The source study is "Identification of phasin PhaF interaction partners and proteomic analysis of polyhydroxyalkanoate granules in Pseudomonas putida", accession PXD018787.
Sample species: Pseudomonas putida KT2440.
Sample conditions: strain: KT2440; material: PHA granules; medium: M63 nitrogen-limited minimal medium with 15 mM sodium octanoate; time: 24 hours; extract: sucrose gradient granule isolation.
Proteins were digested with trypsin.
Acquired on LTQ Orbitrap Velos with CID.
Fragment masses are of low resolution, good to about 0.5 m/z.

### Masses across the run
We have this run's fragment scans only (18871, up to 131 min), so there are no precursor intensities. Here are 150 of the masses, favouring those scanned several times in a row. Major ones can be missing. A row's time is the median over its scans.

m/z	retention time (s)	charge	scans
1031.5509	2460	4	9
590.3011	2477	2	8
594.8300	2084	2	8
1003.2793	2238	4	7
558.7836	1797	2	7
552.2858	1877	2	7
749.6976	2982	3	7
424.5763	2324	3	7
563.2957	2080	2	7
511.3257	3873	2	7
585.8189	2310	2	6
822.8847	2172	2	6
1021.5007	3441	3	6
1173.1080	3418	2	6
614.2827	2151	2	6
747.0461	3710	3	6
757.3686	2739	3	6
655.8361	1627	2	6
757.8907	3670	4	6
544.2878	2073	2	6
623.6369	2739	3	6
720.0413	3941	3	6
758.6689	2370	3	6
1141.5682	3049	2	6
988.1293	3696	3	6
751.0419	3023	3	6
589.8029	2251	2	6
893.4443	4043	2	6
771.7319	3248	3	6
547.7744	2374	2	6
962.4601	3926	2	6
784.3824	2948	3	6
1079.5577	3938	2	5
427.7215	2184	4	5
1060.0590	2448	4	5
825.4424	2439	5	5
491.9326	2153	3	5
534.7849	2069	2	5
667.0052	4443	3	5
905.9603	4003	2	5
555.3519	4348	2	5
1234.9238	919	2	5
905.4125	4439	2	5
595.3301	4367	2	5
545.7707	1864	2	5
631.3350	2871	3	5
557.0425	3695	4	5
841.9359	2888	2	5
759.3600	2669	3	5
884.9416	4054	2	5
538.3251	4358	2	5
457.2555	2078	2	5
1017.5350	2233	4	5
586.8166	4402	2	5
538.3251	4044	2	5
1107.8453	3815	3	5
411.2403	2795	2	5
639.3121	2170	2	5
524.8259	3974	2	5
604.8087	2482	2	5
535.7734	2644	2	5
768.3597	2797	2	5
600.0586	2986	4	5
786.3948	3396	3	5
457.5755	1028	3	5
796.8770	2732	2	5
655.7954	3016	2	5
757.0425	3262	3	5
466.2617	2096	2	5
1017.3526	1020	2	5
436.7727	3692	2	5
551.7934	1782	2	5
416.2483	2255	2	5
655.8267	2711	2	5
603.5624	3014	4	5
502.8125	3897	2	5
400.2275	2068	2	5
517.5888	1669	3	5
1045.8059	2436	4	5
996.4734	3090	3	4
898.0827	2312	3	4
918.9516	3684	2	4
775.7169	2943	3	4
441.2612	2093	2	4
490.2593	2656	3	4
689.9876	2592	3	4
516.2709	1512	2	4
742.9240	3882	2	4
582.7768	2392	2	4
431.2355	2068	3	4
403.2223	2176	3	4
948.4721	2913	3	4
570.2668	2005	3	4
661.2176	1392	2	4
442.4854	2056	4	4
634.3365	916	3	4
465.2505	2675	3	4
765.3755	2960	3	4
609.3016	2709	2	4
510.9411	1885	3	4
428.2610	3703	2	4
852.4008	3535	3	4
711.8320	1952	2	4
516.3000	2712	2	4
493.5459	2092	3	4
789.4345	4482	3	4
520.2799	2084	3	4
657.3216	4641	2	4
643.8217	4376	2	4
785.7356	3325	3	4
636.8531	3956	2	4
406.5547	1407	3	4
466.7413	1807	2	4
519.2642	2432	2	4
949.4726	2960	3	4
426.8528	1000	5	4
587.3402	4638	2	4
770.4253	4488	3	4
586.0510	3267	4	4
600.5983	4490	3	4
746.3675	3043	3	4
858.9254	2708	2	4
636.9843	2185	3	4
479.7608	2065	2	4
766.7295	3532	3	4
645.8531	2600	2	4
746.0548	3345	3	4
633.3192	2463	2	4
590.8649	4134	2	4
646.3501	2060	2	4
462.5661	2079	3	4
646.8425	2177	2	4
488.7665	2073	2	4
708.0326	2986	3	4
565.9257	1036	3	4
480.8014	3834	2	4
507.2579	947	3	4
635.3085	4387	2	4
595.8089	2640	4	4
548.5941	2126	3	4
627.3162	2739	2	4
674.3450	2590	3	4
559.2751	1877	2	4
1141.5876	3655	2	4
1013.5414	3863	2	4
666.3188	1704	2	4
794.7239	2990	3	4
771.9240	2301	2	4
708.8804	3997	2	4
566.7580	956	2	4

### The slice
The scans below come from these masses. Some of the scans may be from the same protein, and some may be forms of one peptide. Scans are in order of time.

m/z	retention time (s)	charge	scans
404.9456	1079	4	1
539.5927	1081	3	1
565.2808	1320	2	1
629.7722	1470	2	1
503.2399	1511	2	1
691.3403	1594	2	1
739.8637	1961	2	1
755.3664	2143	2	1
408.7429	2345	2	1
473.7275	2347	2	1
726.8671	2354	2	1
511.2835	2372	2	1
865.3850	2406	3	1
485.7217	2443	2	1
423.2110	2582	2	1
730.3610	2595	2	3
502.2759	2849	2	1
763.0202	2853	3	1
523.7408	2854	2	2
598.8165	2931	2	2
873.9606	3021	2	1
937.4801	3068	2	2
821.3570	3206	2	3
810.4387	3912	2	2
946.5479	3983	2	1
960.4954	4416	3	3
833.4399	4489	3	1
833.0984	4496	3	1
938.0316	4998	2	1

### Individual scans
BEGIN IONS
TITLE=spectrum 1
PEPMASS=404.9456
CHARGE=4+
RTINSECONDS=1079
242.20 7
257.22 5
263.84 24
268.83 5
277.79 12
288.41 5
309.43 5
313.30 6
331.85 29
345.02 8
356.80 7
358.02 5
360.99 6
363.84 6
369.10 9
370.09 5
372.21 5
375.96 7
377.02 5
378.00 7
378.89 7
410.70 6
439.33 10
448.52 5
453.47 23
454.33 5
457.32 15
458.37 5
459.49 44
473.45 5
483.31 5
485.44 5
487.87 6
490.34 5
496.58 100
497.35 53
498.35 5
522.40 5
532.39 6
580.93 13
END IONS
Proposed peptide: IQAGSPAPEKHEDTH
Probability: 0.99
What each peak is: 257.22: y2 | 372.21: y3 | 496.58: y8^2 | 331.85: y8^3 | 580.93: y10^2 | 459.49: y13^3 | 242.20: b2 | 457.32: b5 | 277.79: b6^2 | 439.33: b5-H2O or y7-H2O^2 | 458.37: b5 isotope

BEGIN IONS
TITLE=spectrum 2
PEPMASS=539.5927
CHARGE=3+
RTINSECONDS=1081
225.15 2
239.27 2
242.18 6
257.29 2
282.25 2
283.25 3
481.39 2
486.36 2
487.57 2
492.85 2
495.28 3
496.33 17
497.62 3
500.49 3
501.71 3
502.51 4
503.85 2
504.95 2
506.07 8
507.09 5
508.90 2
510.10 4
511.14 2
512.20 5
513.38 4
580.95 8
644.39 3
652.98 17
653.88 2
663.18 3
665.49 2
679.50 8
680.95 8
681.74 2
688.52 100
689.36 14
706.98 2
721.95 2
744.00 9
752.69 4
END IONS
Same neutral mass as scan 1, at another charge and at about the same time. Recurring here: that scan's b2, y2 and y10^2.
Proposed peptide: IQAGSPAPEKHEDTH
Probability: 0.98
What each peak is: 257.29: y2 | 580.95: y10^2 | 652.98: y12^2 | 688.52: y13^2 | 242.18: b2 | 680.95: b13^2 | 679.50: y13-H2O^2 | 225.15: b2-NH3

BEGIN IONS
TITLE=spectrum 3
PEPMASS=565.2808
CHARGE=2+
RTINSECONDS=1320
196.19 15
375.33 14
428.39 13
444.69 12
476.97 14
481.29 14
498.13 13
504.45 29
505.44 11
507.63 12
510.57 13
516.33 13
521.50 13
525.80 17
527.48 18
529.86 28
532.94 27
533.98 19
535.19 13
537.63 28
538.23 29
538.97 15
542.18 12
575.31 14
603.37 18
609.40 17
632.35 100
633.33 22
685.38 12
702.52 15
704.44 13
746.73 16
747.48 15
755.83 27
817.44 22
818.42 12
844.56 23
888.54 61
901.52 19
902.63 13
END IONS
Proposed peptide: QLAGQGAEAER
Probability: 0.99
What each peak is: 375.33: y3 | 504.45: y4 | 575.31: y5 | 632.35: y6 | 817.44: y8 | 888.54: y9 | 481.29: b5-NH3 | 609.40: b7-NH3 | 505.44: y4 isotope | 633.33: y6 isotope | 818.42: y8 isotope

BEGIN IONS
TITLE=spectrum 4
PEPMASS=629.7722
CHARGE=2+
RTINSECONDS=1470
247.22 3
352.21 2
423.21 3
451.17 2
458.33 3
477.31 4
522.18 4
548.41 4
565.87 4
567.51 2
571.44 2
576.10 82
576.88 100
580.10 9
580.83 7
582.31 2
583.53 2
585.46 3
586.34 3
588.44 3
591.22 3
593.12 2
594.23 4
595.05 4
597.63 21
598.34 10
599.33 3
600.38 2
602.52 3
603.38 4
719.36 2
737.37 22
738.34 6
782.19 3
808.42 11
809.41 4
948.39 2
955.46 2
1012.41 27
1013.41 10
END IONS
Proposed peptide: VM[Oxidation]GM[Oxidation]APYGDASK
Probability: 0.99
What each peak is: 477.31: y5 | 737.37: y7 | 808.42: y8 | 955.46: y9 | 1012.41: y10 | 580.10: y11^2 | 247.22: b2 | 451.17: b4 | 522.18: b5 | 782.19: b7 | 719.36: y7-H2O | 423.21: a4 | 591.22: a6 | 738.34: y7 isotope | 809.41: y8 isotope | 1013.41: y10 isotope

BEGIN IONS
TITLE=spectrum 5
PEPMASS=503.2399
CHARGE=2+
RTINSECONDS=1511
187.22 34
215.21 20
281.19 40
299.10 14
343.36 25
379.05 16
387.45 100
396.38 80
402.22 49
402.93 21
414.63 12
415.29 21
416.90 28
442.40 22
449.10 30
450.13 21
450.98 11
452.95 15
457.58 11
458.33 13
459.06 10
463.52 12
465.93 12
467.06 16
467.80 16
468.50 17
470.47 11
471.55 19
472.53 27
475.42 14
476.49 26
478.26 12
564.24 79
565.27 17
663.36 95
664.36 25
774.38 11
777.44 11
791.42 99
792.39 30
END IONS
Proposed peptide: TLQVDC[Carbamidomethyl]NR
Probability: 0.99
What each peak is: 449.10: y3 | 564.24: y4 | 663.36: y5 | 791.42: y6 | 396.38: y6^2 | 452.95: y7^2 | 215.21: b2 | 343.36: b3 | 442.40: b4 | 774.38: y6-NH3 | 187.22: a2 | 565.27: y4 isotope | 664.36: y5 isotope | 792.39: y6 isotope

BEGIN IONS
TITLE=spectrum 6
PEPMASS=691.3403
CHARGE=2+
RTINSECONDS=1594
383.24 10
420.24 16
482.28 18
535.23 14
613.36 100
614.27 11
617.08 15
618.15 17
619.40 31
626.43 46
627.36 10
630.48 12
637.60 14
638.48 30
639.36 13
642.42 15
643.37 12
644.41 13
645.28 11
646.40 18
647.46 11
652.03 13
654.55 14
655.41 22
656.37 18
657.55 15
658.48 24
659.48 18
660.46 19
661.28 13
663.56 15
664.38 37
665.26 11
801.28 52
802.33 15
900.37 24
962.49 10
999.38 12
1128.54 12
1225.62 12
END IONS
Proposed peptide: [Carbamidomethyl]-VPEVVHEDGTSR
Probability: 0.85
What each peak is: 420.24: y4 | 535.23: y5 | 664.38: y6 | 801.28: y7 | 900.37: y8 | 999.38: y9 | 1128.54: y10 | 1225.62: y11 | 613.36: y11^2 | 383.24: b3 | 482.28: b4 | 962.49: b8 | 665.26: y6 isotope | 802.33: y7 isotope

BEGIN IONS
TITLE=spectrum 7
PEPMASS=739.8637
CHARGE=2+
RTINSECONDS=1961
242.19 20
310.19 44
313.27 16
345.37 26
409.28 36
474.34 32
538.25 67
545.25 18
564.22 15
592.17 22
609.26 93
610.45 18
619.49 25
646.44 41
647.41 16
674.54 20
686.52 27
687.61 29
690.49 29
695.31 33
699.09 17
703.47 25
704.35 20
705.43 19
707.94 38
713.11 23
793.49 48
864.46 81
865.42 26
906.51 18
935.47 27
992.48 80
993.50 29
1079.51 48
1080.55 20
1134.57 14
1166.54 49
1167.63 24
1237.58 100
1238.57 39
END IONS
Proposed peptide: LQASSGAAM[Oxidation]TAELGR
Probability: 0.99
What each peak is: 345.37: y3 | 474.34: y4 | 545.25: y5 | 646.44: y6 | 793.49: y7 | 864.46: y8 | 935.47: y9 | 992.48: y10 | 1079.51: y11 | 1166.54: y12 | 1237.58: y13 | 619.49: y13^2 | 242.19: b2 | 313.27: b3 | 686.52: b8 | 1134.57: b12 | 674.54: y14-H2O^2 | 906.51: a10 | 647.41: y6 isotope | 865.42: y8 isotope | 993.50: y10 isotope | 1080.55: y11 isotope | 1167.63: y12 isotope | 1238.57: y13 isotope

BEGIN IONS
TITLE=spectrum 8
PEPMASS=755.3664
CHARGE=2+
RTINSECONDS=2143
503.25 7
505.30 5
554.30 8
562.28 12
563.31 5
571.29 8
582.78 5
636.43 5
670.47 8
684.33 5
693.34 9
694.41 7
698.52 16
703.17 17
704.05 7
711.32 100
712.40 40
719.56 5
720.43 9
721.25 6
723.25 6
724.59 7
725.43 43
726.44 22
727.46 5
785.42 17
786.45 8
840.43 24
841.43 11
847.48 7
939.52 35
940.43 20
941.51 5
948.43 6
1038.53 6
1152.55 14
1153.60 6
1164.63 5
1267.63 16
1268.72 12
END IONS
Proposed peptide: NKDNVVDYGPNFK
Probability: 0.99
What each peak is: 505.30: y4 | 562.28: y5 | 725.43: y6 | 840.43: y7 | 939.52: y8 | 1038.53: y9 | 1152.55: y10 | 1267.63: y11 | 698.52: y12^2 | 571.29: b5 | 670.47: b6 | 785.42: b7 | 948.43: b8 | 503.25: b9^2 | 554.30: b5-NH3 | 563.31: y5 isotope | 726.44: y6 isotope | 786.45: b7 isotope | 841.43: y7 isotope | 940.43: y8 isotope | 1153.60: y10 isotope | 1268.72: y11 isotope

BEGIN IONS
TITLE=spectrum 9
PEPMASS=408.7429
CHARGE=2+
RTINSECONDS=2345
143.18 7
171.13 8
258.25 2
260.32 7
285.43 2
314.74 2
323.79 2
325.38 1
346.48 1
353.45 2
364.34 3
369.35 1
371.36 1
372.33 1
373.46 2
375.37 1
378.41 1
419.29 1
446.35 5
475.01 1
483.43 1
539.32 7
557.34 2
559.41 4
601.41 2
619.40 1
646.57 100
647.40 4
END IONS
Proposed peptide: AVSIADLK
Probability: 0.99
What each peak is: 260.32: y2 | 375.37: y3 | 446.35: y4 | 559.41: y5 | 646.57: y6 | 171.13: b2 | 371.36: b4 | 364.34: y7-H2O^2 | 353.45: b4-H2O | 539.32: b6-H2O | 143.18: a2 | 647.40: y6 isotope

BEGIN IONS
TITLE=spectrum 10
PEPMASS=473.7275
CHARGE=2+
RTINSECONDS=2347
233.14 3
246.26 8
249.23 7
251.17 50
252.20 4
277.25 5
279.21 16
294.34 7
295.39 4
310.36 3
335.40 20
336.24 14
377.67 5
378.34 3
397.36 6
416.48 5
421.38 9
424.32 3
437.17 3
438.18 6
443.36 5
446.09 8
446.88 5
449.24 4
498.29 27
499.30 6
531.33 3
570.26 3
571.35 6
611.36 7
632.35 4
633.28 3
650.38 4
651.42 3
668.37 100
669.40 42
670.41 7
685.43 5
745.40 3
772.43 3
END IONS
Proposed peptide: DYGLTSYK
Probability: 0.99
What each peak is: 310.36: y2 | 397.36: y3 | 498.29: y4 | 611.36: y5 | 668.37: y6 | 279.21: b2 | 449.24: b4 | 650.38: y6-H2O | 251.17: a2 | 772.43: a7 | 499.30: y4 isotope | 669.40: y6 isotope

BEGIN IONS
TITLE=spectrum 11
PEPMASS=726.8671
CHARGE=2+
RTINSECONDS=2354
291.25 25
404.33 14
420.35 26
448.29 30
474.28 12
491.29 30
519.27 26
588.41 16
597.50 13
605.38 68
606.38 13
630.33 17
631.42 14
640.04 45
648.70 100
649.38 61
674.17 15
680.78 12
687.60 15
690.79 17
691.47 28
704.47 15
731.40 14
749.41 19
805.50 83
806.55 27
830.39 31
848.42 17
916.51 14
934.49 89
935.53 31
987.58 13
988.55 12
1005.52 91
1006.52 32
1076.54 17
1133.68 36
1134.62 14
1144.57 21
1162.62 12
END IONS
Proposed peptide: GVYGAAETVNSIGSK
Probability: 0.99
What each peak is: 291.25: y3 | 404.33: y4 | 605.38: y6 | 704.47: y7 | 805.50: y8 | 934.49: y9 | 1005.52: y10 | 1076.54: y11 | 1133.68: y12 | 648.70: y13^2 | 448.29: b5 | 519.27: b6 | 749.41: b8 | 848.42: b9 | 1162.62: b12 | 474.28: y5-NH3 | 588.41: y6-NH3 | 916.51: y9-H2O | 987.58: y10-H2O | 640.04: y13-H2O^2 | 630.33: b7-H2O | 731.40: b8-H2O | 830.39: b9-H2O | 1144.57: b12-H2O | 420.35: a5 | 491.29: y5 or a6 | 606.38: y6 isotope | 806.55: y8 isotope | 935.53: y9 isotope | 1006.52: y10 isotope | 1134.62: y12 isotope

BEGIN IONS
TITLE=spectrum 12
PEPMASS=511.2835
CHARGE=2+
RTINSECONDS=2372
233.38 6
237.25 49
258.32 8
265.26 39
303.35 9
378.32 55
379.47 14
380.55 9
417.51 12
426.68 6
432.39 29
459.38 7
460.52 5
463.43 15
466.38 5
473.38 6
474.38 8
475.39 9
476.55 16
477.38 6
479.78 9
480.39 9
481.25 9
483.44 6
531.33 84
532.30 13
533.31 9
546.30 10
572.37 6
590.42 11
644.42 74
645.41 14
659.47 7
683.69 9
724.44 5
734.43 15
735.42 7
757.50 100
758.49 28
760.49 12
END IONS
Proposed peptide: TYLIVEQR
Probability: 0.99
What each peak is: 303.35: y2 | 432.39: y3 | 531.33: y4 | 644.42: y5 | 757.50: y6 | 265.26: b2 | 378.32: b3 | 590.42: b5 | 473.38: b4-H2O | 572.37: b5-H2O | 237.25: a2 | 532.30: y4 isotope | 645.41: y5 isotope | 758.49: y6 isotope

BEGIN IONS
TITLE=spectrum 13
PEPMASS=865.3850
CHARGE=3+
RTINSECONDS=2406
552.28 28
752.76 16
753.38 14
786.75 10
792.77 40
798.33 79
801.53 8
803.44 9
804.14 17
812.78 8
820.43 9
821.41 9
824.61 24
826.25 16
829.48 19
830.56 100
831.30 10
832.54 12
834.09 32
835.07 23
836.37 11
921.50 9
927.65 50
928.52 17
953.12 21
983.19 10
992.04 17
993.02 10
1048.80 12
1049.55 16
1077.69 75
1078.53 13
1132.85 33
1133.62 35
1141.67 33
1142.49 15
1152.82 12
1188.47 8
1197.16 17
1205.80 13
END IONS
Proposed peptide: ALQQGNEWYC[Carbamidomethyl]SQAHLQQGPGHQG
Probability: 0.90
What each peak is: 552.28: y6 | 921.50: y9 | 752.76: y14^2 | 834.09: y15^2 | 927.65: y16^2 | 992.04: y17^2 | 1048.80: y18^2 | 1077.69: y19^2 | 1141.67: y20^2 | 1205.80: y21^2 | 804.14: y21^3

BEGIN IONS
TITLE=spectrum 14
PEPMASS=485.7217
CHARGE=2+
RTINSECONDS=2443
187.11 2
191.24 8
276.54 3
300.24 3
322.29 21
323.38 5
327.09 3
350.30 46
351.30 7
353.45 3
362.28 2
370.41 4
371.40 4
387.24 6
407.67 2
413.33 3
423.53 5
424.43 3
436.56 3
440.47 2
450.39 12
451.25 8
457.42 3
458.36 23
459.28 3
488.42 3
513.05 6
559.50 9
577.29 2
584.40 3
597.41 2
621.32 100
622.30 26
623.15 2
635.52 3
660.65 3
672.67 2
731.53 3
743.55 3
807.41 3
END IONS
Proposed peptide: YWYAPDR
Probability: 0.95
What each peak is: 387.24: y3 | 458.36: y4 | 621.32: y5 | 807.41: y6 | 350.30: b2 | 584.40: b4 | 322.29: a2 | 351.30: b2 isotope | 459.28: y4 isotope | 622.30: y5 isotope

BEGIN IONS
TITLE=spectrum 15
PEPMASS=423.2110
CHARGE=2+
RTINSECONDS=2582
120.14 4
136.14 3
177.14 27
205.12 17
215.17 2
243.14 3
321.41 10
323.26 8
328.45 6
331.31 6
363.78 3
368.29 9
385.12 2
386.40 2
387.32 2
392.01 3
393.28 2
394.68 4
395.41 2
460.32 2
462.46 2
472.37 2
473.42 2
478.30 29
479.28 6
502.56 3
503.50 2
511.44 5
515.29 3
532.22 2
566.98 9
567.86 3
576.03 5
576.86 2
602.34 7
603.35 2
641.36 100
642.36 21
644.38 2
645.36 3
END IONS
Proposed peptide: GFYFSPK
Probability: 0.99
What each peak is: 331.31: y3 | 478.30: y4 | 641.36: y5 | 321.41: y5^2 | 205.12: b2 | 368.29: b3 | 515.29: b4 | 602.34: b5 | 460.32: y4-H2O | 177.14: a2 | 120.14: Imm-F | 136.14: Imm-Y | 479.28: y4 isotope | 603.35: b5 isotope | 642.36: y5 isotope

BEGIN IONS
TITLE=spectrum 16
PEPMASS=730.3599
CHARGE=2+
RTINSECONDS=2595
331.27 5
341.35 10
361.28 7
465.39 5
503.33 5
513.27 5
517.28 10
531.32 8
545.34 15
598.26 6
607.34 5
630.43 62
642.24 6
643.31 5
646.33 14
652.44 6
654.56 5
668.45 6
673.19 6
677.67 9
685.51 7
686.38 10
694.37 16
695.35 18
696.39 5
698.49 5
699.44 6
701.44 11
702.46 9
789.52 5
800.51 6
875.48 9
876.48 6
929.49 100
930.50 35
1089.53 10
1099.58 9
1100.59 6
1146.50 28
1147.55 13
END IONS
Proposed peptide: SIIGC[Carbamidomethyl]PSVEGVADR
Probability: 0.99
What each peak is: 361.28: y3 | 517.28: y5 | 646.33: y6 | 929.49: y9 | 465.39: y9^2 | 1089.53: y10 | 545.34: y10^2 | 1146.50: y11 | 630.43: y12^2 | 531.32: b5 | 1099.58: b11 | 513.27: b5-H2O | 503.33: a5 | 930.50: y9 isotope | 1100.59: b11 isotope | 1147.55: y11 isotope

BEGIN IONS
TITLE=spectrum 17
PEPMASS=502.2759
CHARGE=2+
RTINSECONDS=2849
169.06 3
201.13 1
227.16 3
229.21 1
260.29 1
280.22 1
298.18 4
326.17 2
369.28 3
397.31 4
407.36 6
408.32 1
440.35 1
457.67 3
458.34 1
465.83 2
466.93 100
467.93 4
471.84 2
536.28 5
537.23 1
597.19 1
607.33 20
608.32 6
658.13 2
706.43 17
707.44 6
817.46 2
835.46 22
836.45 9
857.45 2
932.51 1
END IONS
Proposed peptide: APEVAEFLK
Probability: 0.99
What each peak is: 260.29: y2 | 407.36: y3 | 536.28: y4 | 607.33: y5 | 706.43: y6 | 835.46: y7 | 466.93: y8^2 | 169.06: b2 | 298.18: b3 | 397.31: b4 | 857.45: b8 | 817.46: y7-H2O | 369.28: a4 | 408.32: y3 isotope | 537.23: y4 isotope | 608.32: y5 isotope | 707.44: y6 isotope | 836.45: y7 isotope

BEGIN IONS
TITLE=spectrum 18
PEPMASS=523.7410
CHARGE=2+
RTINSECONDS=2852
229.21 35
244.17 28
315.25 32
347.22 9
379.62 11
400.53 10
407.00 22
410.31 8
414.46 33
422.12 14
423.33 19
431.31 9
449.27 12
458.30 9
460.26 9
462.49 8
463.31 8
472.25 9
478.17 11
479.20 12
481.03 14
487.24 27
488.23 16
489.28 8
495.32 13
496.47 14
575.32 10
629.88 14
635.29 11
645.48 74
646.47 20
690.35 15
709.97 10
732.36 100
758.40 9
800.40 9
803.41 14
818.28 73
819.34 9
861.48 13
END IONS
Proposed peptide: DGAAPYDQPL
Probability: 0.99
What each peak is: 229.21: y2 | 472.25: y4 | 635.29: y5 | 732.36: y6 | 803.41: y7 | 244.17: b3 | 315.25: b4 | 575.32: b6 | 690.35: b7 | 818.28: b8 | 800.40: b8-H2O | 819.34: b8 isotope

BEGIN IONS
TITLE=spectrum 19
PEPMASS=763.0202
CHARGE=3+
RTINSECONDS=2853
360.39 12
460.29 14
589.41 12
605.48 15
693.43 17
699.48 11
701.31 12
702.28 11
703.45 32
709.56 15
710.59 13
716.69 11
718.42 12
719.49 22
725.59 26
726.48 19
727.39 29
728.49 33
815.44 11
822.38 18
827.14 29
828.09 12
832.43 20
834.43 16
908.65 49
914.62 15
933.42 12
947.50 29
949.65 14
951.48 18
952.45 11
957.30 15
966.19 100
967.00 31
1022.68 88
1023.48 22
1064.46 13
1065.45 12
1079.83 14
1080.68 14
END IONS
Proposed peptide: IYTHEGEFYSLDENEALTR
Probability: 0.90
What each peak is: 460.29: y4 | 589.41: y5 | 703.45: y6 | 832.43: y7 | 947.50: y8 | 822.38: y14^2 | 725.59: y18^3 | 701.31: b6 | 728.49: b12^2 | 914.62: b15^2 | 815.44: y7-NH3 | 605.48: b10-H2O^2 | 719.49: b12-H2O^2 or y18-H2O^3

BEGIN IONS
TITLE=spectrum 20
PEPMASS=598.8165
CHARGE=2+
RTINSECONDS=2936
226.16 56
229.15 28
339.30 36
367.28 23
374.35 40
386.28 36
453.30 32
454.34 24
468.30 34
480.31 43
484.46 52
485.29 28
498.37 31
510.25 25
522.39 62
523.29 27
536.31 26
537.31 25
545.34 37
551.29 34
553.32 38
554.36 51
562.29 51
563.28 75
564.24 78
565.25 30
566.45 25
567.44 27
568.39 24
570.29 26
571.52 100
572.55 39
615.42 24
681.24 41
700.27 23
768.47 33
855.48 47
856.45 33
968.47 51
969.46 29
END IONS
Proposed peptide: VEISSVPFYR
Probability: 0.95
What each peak is: 681.24: y5 | 768.47: y6 | 855.48: y7 | 968.47: y8 | 229.15: b2 | 615.42: b6 | 564.24: y4-H2O | 565.25: y4-H2O isotope | 856.45: y7 isotope | 969.46: y8 isotope

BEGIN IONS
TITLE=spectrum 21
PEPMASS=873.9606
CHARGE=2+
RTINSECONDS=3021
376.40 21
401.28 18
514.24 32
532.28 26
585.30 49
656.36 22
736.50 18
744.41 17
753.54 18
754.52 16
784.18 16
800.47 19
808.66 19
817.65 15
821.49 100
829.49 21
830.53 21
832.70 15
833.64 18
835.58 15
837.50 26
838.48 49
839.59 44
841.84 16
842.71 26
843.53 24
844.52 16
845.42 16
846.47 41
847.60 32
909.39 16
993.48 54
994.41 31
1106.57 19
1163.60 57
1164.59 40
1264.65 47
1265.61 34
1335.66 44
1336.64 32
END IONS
Proposed peptide: LQAVATGIM[Oxidation]WQGVATGK
Probability: 0.99
What each peak is: 376.40: y4 | 532.28: y6 | 846.47: y8 | 993.48: y9 | 1106.57: y10 | 1163.60: y11 | 1264.65: y12 | 1335.66: y13 | 753.54: y15^2 | 817.65: y16^2 | 829.49: y8-NH3 | 744.41: y15-H2O^2 | 808.66: y16-H2O^2 | 736.50: b8-H2O | 994.41: y9 isotope | 1164.59: y11 isotope | 1265.61: y12 isotope | 1336.64: y13 isotope

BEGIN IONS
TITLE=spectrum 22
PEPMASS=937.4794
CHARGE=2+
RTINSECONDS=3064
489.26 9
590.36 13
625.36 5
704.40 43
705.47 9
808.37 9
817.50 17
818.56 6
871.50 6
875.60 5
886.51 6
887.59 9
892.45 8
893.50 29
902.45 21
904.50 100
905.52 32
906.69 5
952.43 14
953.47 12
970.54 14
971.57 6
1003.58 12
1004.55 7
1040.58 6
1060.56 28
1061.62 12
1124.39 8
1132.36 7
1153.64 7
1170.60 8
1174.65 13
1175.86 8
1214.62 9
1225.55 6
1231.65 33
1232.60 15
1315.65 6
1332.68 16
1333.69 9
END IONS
Proposed peptide: ALEDLTGNGVSLNTSLNR
Probability: 0.99
What each peak is: 489.26: y4 | 590.36: y5 | 704.40: y6 | 817.50: y7 | 904.50: y8 | 1003.58: y9 | 1060.56: y10 | 1174.65: y11 | 1231.65: y12 | 1332.68: y13 | 902.45: y17^2 | 871.50: b9 | 970.54: b10 | 1170.60: b12 | 886.51: y8-H2O | 1214.62: y12-NH3 | 1315.65: y13-NH3 | 625.36: b6-H2O | 952.43: b10-H2O | 1040.58: b11-NH3 | 1153.64: b12-NH3 | 705.47: y6 isotope | 818.56: y7 isotope | 905.52: y8 isotope | 971.57: b10 isotope | 1004.55: y9 isotope | 1061.62: y10 isotope | 1232.60: y12 isotope | 1333.69: y13 isotope

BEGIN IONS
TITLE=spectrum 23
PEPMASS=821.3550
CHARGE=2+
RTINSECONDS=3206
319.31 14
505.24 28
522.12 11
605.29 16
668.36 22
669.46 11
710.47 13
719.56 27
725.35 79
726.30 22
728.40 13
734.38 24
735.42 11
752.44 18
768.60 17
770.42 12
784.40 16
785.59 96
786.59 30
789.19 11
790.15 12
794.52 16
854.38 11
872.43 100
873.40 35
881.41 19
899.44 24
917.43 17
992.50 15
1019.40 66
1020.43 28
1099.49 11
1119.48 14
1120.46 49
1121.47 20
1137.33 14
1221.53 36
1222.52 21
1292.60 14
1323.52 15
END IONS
Proposed peptide: GEYATTFFGYGEN[Deamidated]GK
Probability: 0.95
What each peak is: 319.31: y3 | 505.24: y5 | 668.36: y6 | 725.35: y7 | 872.43: y8 | 1019.40: y9 | 1120.46: y10 | 1221.53: y11 | 1292.60: y12 | 728.40: y13^2 | 522.12: b5 | 770.42: b7 | 917.43: b8 | 1323.52: b12 | 854.38: y8-H2O | 605.29: b6-H2O | 899.44: b8-H2O | 1119.48: b10-H2O | 669.46: y6 isotope | 726.30: y7 isotope | 873.40: y8 isotope | 1020.43: y9 isotope | 1121.47: y10 isotope | 1222.52: y11 isotope

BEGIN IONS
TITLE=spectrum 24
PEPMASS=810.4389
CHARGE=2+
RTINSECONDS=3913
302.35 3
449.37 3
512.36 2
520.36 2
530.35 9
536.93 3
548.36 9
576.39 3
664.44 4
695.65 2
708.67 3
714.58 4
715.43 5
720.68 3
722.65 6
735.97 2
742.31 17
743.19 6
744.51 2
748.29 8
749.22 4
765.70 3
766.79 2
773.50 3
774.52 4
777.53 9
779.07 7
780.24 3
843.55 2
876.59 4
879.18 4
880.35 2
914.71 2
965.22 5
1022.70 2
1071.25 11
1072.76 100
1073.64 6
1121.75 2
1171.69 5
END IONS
Proposed peptide: TEAFVPVVGDGFLLR
Probability: 0.99
What each peak is: 720.68: y6 | 777.53: y7 | 876.59: y8 | 1072.76: y10 | 1171.69: y11 | 695.65: y13^2 | 302.35: b3 | 449.37: b4 | 744.51: b7 | 843.55: b8 | 520.36: a5 | 530.35: b5-H2O or y4-H2O | 548.36: b5 or y4 | 1073.64: y10 isotope

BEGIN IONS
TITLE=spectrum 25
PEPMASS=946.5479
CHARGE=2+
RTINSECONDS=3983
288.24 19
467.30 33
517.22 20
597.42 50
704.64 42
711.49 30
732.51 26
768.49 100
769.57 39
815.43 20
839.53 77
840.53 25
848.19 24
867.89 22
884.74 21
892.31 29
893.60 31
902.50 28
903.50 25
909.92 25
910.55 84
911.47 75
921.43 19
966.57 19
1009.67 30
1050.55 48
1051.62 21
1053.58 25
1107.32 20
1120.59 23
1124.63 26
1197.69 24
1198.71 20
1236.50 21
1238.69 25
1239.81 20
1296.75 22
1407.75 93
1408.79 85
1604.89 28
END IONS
Proposed peptide: QLDALLTQVAAGNPVLLR
Probability: 0.99
What each peak is: 288.24: y2 | 597.42: y5 | 711.49: y6 | 768.49: y7 | 839.53: y8 | 910.55: y9 | 1009.67: y10 | 1238.69: y12 | 1053.58: b10 | 1124.63: b11 | 1604.89: b16 | 1120.59: y11-NH3 | 769.57: y7 isotope | 840.53: y8 isotope | 1239.81: y12 isotope

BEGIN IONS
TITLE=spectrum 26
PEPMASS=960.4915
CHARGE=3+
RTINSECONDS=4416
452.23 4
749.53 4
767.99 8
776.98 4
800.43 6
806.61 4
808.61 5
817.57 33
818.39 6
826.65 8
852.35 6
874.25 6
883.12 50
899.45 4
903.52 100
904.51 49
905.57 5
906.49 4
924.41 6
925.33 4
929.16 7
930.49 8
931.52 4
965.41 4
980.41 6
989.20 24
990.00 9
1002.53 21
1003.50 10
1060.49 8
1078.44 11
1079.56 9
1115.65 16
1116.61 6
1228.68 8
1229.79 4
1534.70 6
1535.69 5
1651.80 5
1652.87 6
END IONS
Proposed peptide: SGSADDATFLLSNADSVIIVPGYGLAVAR
Probability: 0.90
What each peak is: 749.53: y7 | 903.52: y9 | 452.23: y9^2 | 1002.53: y10 | 1115.65: y11 | 1228.68: y12 | 852.35: b9 | 965.41: b10 | 1078.44: b11 | 776.98: b16^2 | 1651.80: b17 | 826.65: b17^2 | 883.12: b18^2 | 989.20: b20^2 | 1060.49: b11-H2O | 1534.70: b16-H2O | 767.99: b16-H2O^2 | 817.57: b17-H2O^2 | 930.49: b19-H2O^2 | 904.51: y9 isotope | 1003.50: y10 isotope | 1079.56: b11 isotope | 1116.61: y11 isotope | 1229.79: y12 isotope | 1535.69: b16-H2O isotope

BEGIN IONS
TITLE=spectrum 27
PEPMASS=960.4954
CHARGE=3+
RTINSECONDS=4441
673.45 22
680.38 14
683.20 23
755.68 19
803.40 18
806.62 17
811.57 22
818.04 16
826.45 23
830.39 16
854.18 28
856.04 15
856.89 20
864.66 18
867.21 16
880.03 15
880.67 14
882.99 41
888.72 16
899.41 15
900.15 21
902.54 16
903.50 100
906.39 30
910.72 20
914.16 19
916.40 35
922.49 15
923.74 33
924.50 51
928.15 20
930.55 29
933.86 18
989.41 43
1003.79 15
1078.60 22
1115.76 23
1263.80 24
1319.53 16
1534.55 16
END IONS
Same precursor as scan 26 and at about the same time. Shared peaks include scan 26's b11, b17^2, b18^2, b20^2, y9 and y11.
Proposed peptide: SGSADDATFLLSNADSVIIVPGYGLAVAR
Probability: 0.60
What each peak is: 806.62: y8 | 903.50: y9 | 1115.76: y11 | 1078.60: b11 | 826.45: b17^2 | 882.99: b18^2 | 989.41: b20^2 | 930.55: b19-H2O^2

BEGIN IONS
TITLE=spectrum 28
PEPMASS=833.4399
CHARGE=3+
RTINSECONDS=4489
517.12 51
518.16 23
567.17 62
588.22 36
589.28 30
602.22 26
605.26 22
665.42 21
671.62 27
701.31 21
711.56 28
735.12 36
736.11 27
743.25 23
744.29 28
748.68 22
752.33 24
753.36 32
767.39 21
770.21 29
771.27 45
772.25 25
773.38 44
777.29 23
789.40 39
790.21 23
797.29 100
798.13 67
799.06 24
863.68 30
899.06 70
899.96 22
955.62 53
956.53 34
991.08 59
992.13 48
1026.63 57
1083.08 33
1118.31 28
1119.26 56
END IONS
Proposed peptide: TGVDPALGGTGGQVTDAVEAIAAIASR at M+1
Probability: 0.60
What each peak is: 517.12: y5 | 588.22: y6 | 701.31: y7 | 863.68: b19^2 | 899.06: b20^2 | 955.62: b21^2 | 991.08: b22^2 | 1026.63: b23^2 | 1083.08: b24^2 | 1118.31: b25^2 | 518.16: y5 isotope

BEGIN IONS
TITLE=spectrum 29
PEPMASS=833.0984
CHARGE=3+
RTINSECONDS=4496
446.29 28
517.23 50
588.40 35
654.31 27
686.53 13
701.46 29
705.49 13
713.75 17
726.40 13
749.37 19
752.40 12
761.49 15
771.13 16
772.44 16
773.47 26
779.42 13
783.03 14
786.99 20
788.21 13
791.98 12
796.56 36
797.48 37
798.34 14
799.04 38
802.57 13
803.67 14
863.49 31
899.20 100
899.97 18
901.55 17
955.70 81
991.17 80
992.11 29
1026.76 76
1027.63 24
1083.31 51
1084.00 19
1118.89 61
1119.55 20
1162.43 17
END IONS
Proposed peptide: TGVDPALGGTGGQVTDAVEAIAAIASR
Probability: 0.90
What each peak is: 446.29: y4 | 517.23: y5 | 588.40: y6 | 701.46: y7 | 772.44: y8 | 901.55: y9 | 654.31: b7 | 713.75: b16^2 | 749.37: b17^2 | 799.04: b18^2 | 863.49: b19^2 | 899.20: b20^2 | 955.70: b21^2 | 991.17: b22^2 | 1026.76: b23^2 | 1083.31: b24^2 | 1118.89: b25^2 | 1162.43: b26^2

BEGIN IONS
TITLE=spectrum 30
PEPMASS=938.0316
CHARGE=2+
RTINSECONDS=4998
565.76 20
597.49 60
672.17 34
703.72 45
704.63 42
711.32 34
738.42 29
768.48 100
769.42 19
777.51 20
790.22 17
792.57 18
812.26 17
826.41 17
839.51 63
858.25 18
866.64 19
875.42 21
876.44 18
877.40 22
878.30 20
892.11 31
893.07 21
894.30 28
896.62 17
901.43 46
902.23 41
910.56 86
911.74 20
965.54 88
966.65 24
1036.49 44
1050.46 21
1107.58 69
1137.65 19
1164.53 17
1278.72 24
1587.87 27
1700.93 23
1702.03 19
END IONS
Compared with scan 25, this peptide measures about 17.03 Da lighter. The peaks in common include scan 25's y5, y6, y7, y8 and y9. Shifted by that mass: scan 25's b10 to 1036.49, b11 to 1107.58, b16 to 1587.87.
Proposed peptide: [Gln->pyro-Glu]-QLDALLTQVAAGNPVLLR
Probability: 0.99
What each peak is: 597.49: y5 | 711.32: y6 | 768.48: y7 | 839.51: y8 | 910.56: y9 | 1137.65: y11 | 738.42: b7 | 866.64: b8 | 965.54: b9 | 1036.49: b10 | 1107.58: b11 | 1164.53: b12 | 1278.72: b13 | 1587.87: b16 | 1700.93: b17 | 769.42: y7 isotope | 911.74: y9 isotope | 966.65: b9 isotope | 1702.03: b17 isotope

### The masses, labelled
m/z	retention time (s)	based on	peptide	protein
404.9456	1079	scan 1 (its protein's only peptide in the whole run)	IQAGSPAPEKHEDTH	csrA (rests on one peptide)
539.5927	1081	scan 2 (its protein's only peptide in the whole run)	IQAGSPAPEKHEDTH	csrA (rests on one peptide)
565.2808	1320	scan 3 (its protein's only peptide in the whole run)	QLAGQGAEAER	cysG (rests on one peptide)
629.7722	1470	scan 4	VM[Oxidation]GM[Oxidation]APYGDASK	Carbamoyltransferase (Q88D83)
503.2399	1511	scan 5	TLQVDC[Carbamidomethyl]NR	eco
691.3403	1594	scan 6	[Carbamidomethyl]-VPEVVHEDGTSR	Carbamoyltransferase (Q88D83)
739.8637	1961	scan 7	LQASSGAAM[Oxidation]TAELGR	betX
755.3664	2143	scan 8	NKDNVVDYGPNFK	betX
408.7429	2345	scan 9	AVSIADLK	betX
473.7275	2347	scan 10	DYGLTSYK	betX
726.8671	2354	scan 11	GVYGAAETVNSIGSK	betX
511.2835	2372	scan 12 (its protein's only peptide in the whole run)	TYLIVEQR	Lipoprotein (Q88QB8) (rests on one peptide)
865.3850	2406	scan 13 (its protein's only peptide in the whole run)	ALQQGNEWYC[Carbamidomethyl]SQAHLQQGPGHQG	MYND finger (Q88Q74) (rests on one peptide)
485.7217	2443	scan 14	YWYAPDR	Carbamoyltransferase (Q88D83)
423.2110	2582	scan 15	GFYFSPK	Carbamoyltransferase (Q88D83)
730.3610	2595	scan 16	SIIGC[Carbamidomethyl]PSVEGVADR	Carbamoyltransferase (Q88D83)
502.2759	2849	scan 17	APEVAEFLK	betX
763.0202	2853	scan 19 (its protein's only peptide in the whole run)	IYTHEGEFYSLDENEALTR	DUF2334 domain-containing protein (Q88N47) (rests on one peptide)
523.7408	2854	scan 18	DGAAPYDQPL	Carbamoyltransferase (Q88D83)
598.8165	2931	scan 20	VEISSVPFYR	Peptidase C39 family protein (Q88K45)
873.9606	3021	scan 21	LQAVATGIM[Oxidation]WQGVATGK	betX
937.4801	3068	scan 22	ALEDLTGNGVSLNTSLNR	Carbamoyltransferase (Q88D83)
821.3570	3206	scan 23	GEYATTFFGYGEN[Deamidated]GK	Carbamoyltransferase (Q88D83)
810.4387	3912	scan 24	TEAFVPVVGDGFLLR	eco
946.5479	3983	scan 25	QLDALLTQVAAGNPVLLR	Peptidase C39 family protein (Q88K45)
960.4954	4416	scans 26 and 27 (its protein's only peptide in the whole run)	SGSADDATFLLSNADSVIIVPGYGLAVAR	pntB (rests on one peptide)
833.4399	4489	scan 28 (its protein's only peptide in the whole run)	TGVDPALGGTGGQVTDAVEAIAAIASR at M+1 (uncertain)	Acyl-CoA dehydrogenase (Q88GT0), if the peptide is right (rests on one peptide)
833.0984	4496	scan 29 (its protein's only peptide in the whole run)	TGVDPALGGTGGQVTDAVEAIAAIASR	Acyl-CoA dehydrogenase (Q88GT0) (rests on one peptide)
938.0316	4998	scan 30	[Gln->pyro-Glu]-QLDALLTQVAAGNPVLLR	Peptidase C39 family protein (Q88K45)

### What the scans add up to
- Scans 4, 6, 14, 15, 16, 18, 22 and 23: 8 peptides of Carbamoyltransferase (PP_4944, Q88D83). These scans cover residues 88-94, 161-175, 210-221, 256-262, 433-446, 496-507, 525-542 and 576-585 of its 585 residues.
- Scans 5 and 24: 2 peptides of Ecotin (eco, Q88IC7). These scans cover residues 63-70 and 111-125 of its 159 residues.
- Scans 7, 8, 9, 10, 11, 17 and 21: 7 peptides of Choline / betaine / carnitine ABC transporter-substrate binding protein BetX (betX, Q88M34). These scans cover residues 64-80, 100-112, 126-133, 161-183, 215-229 and 235-243 of its 287 residues.
- Scans 20, 25 and 30: 2 peptides of Peptidase C39 family protein (PP_2447, Q88K45). These scans cover residues 60-69 and 130-147 of its 244 residues.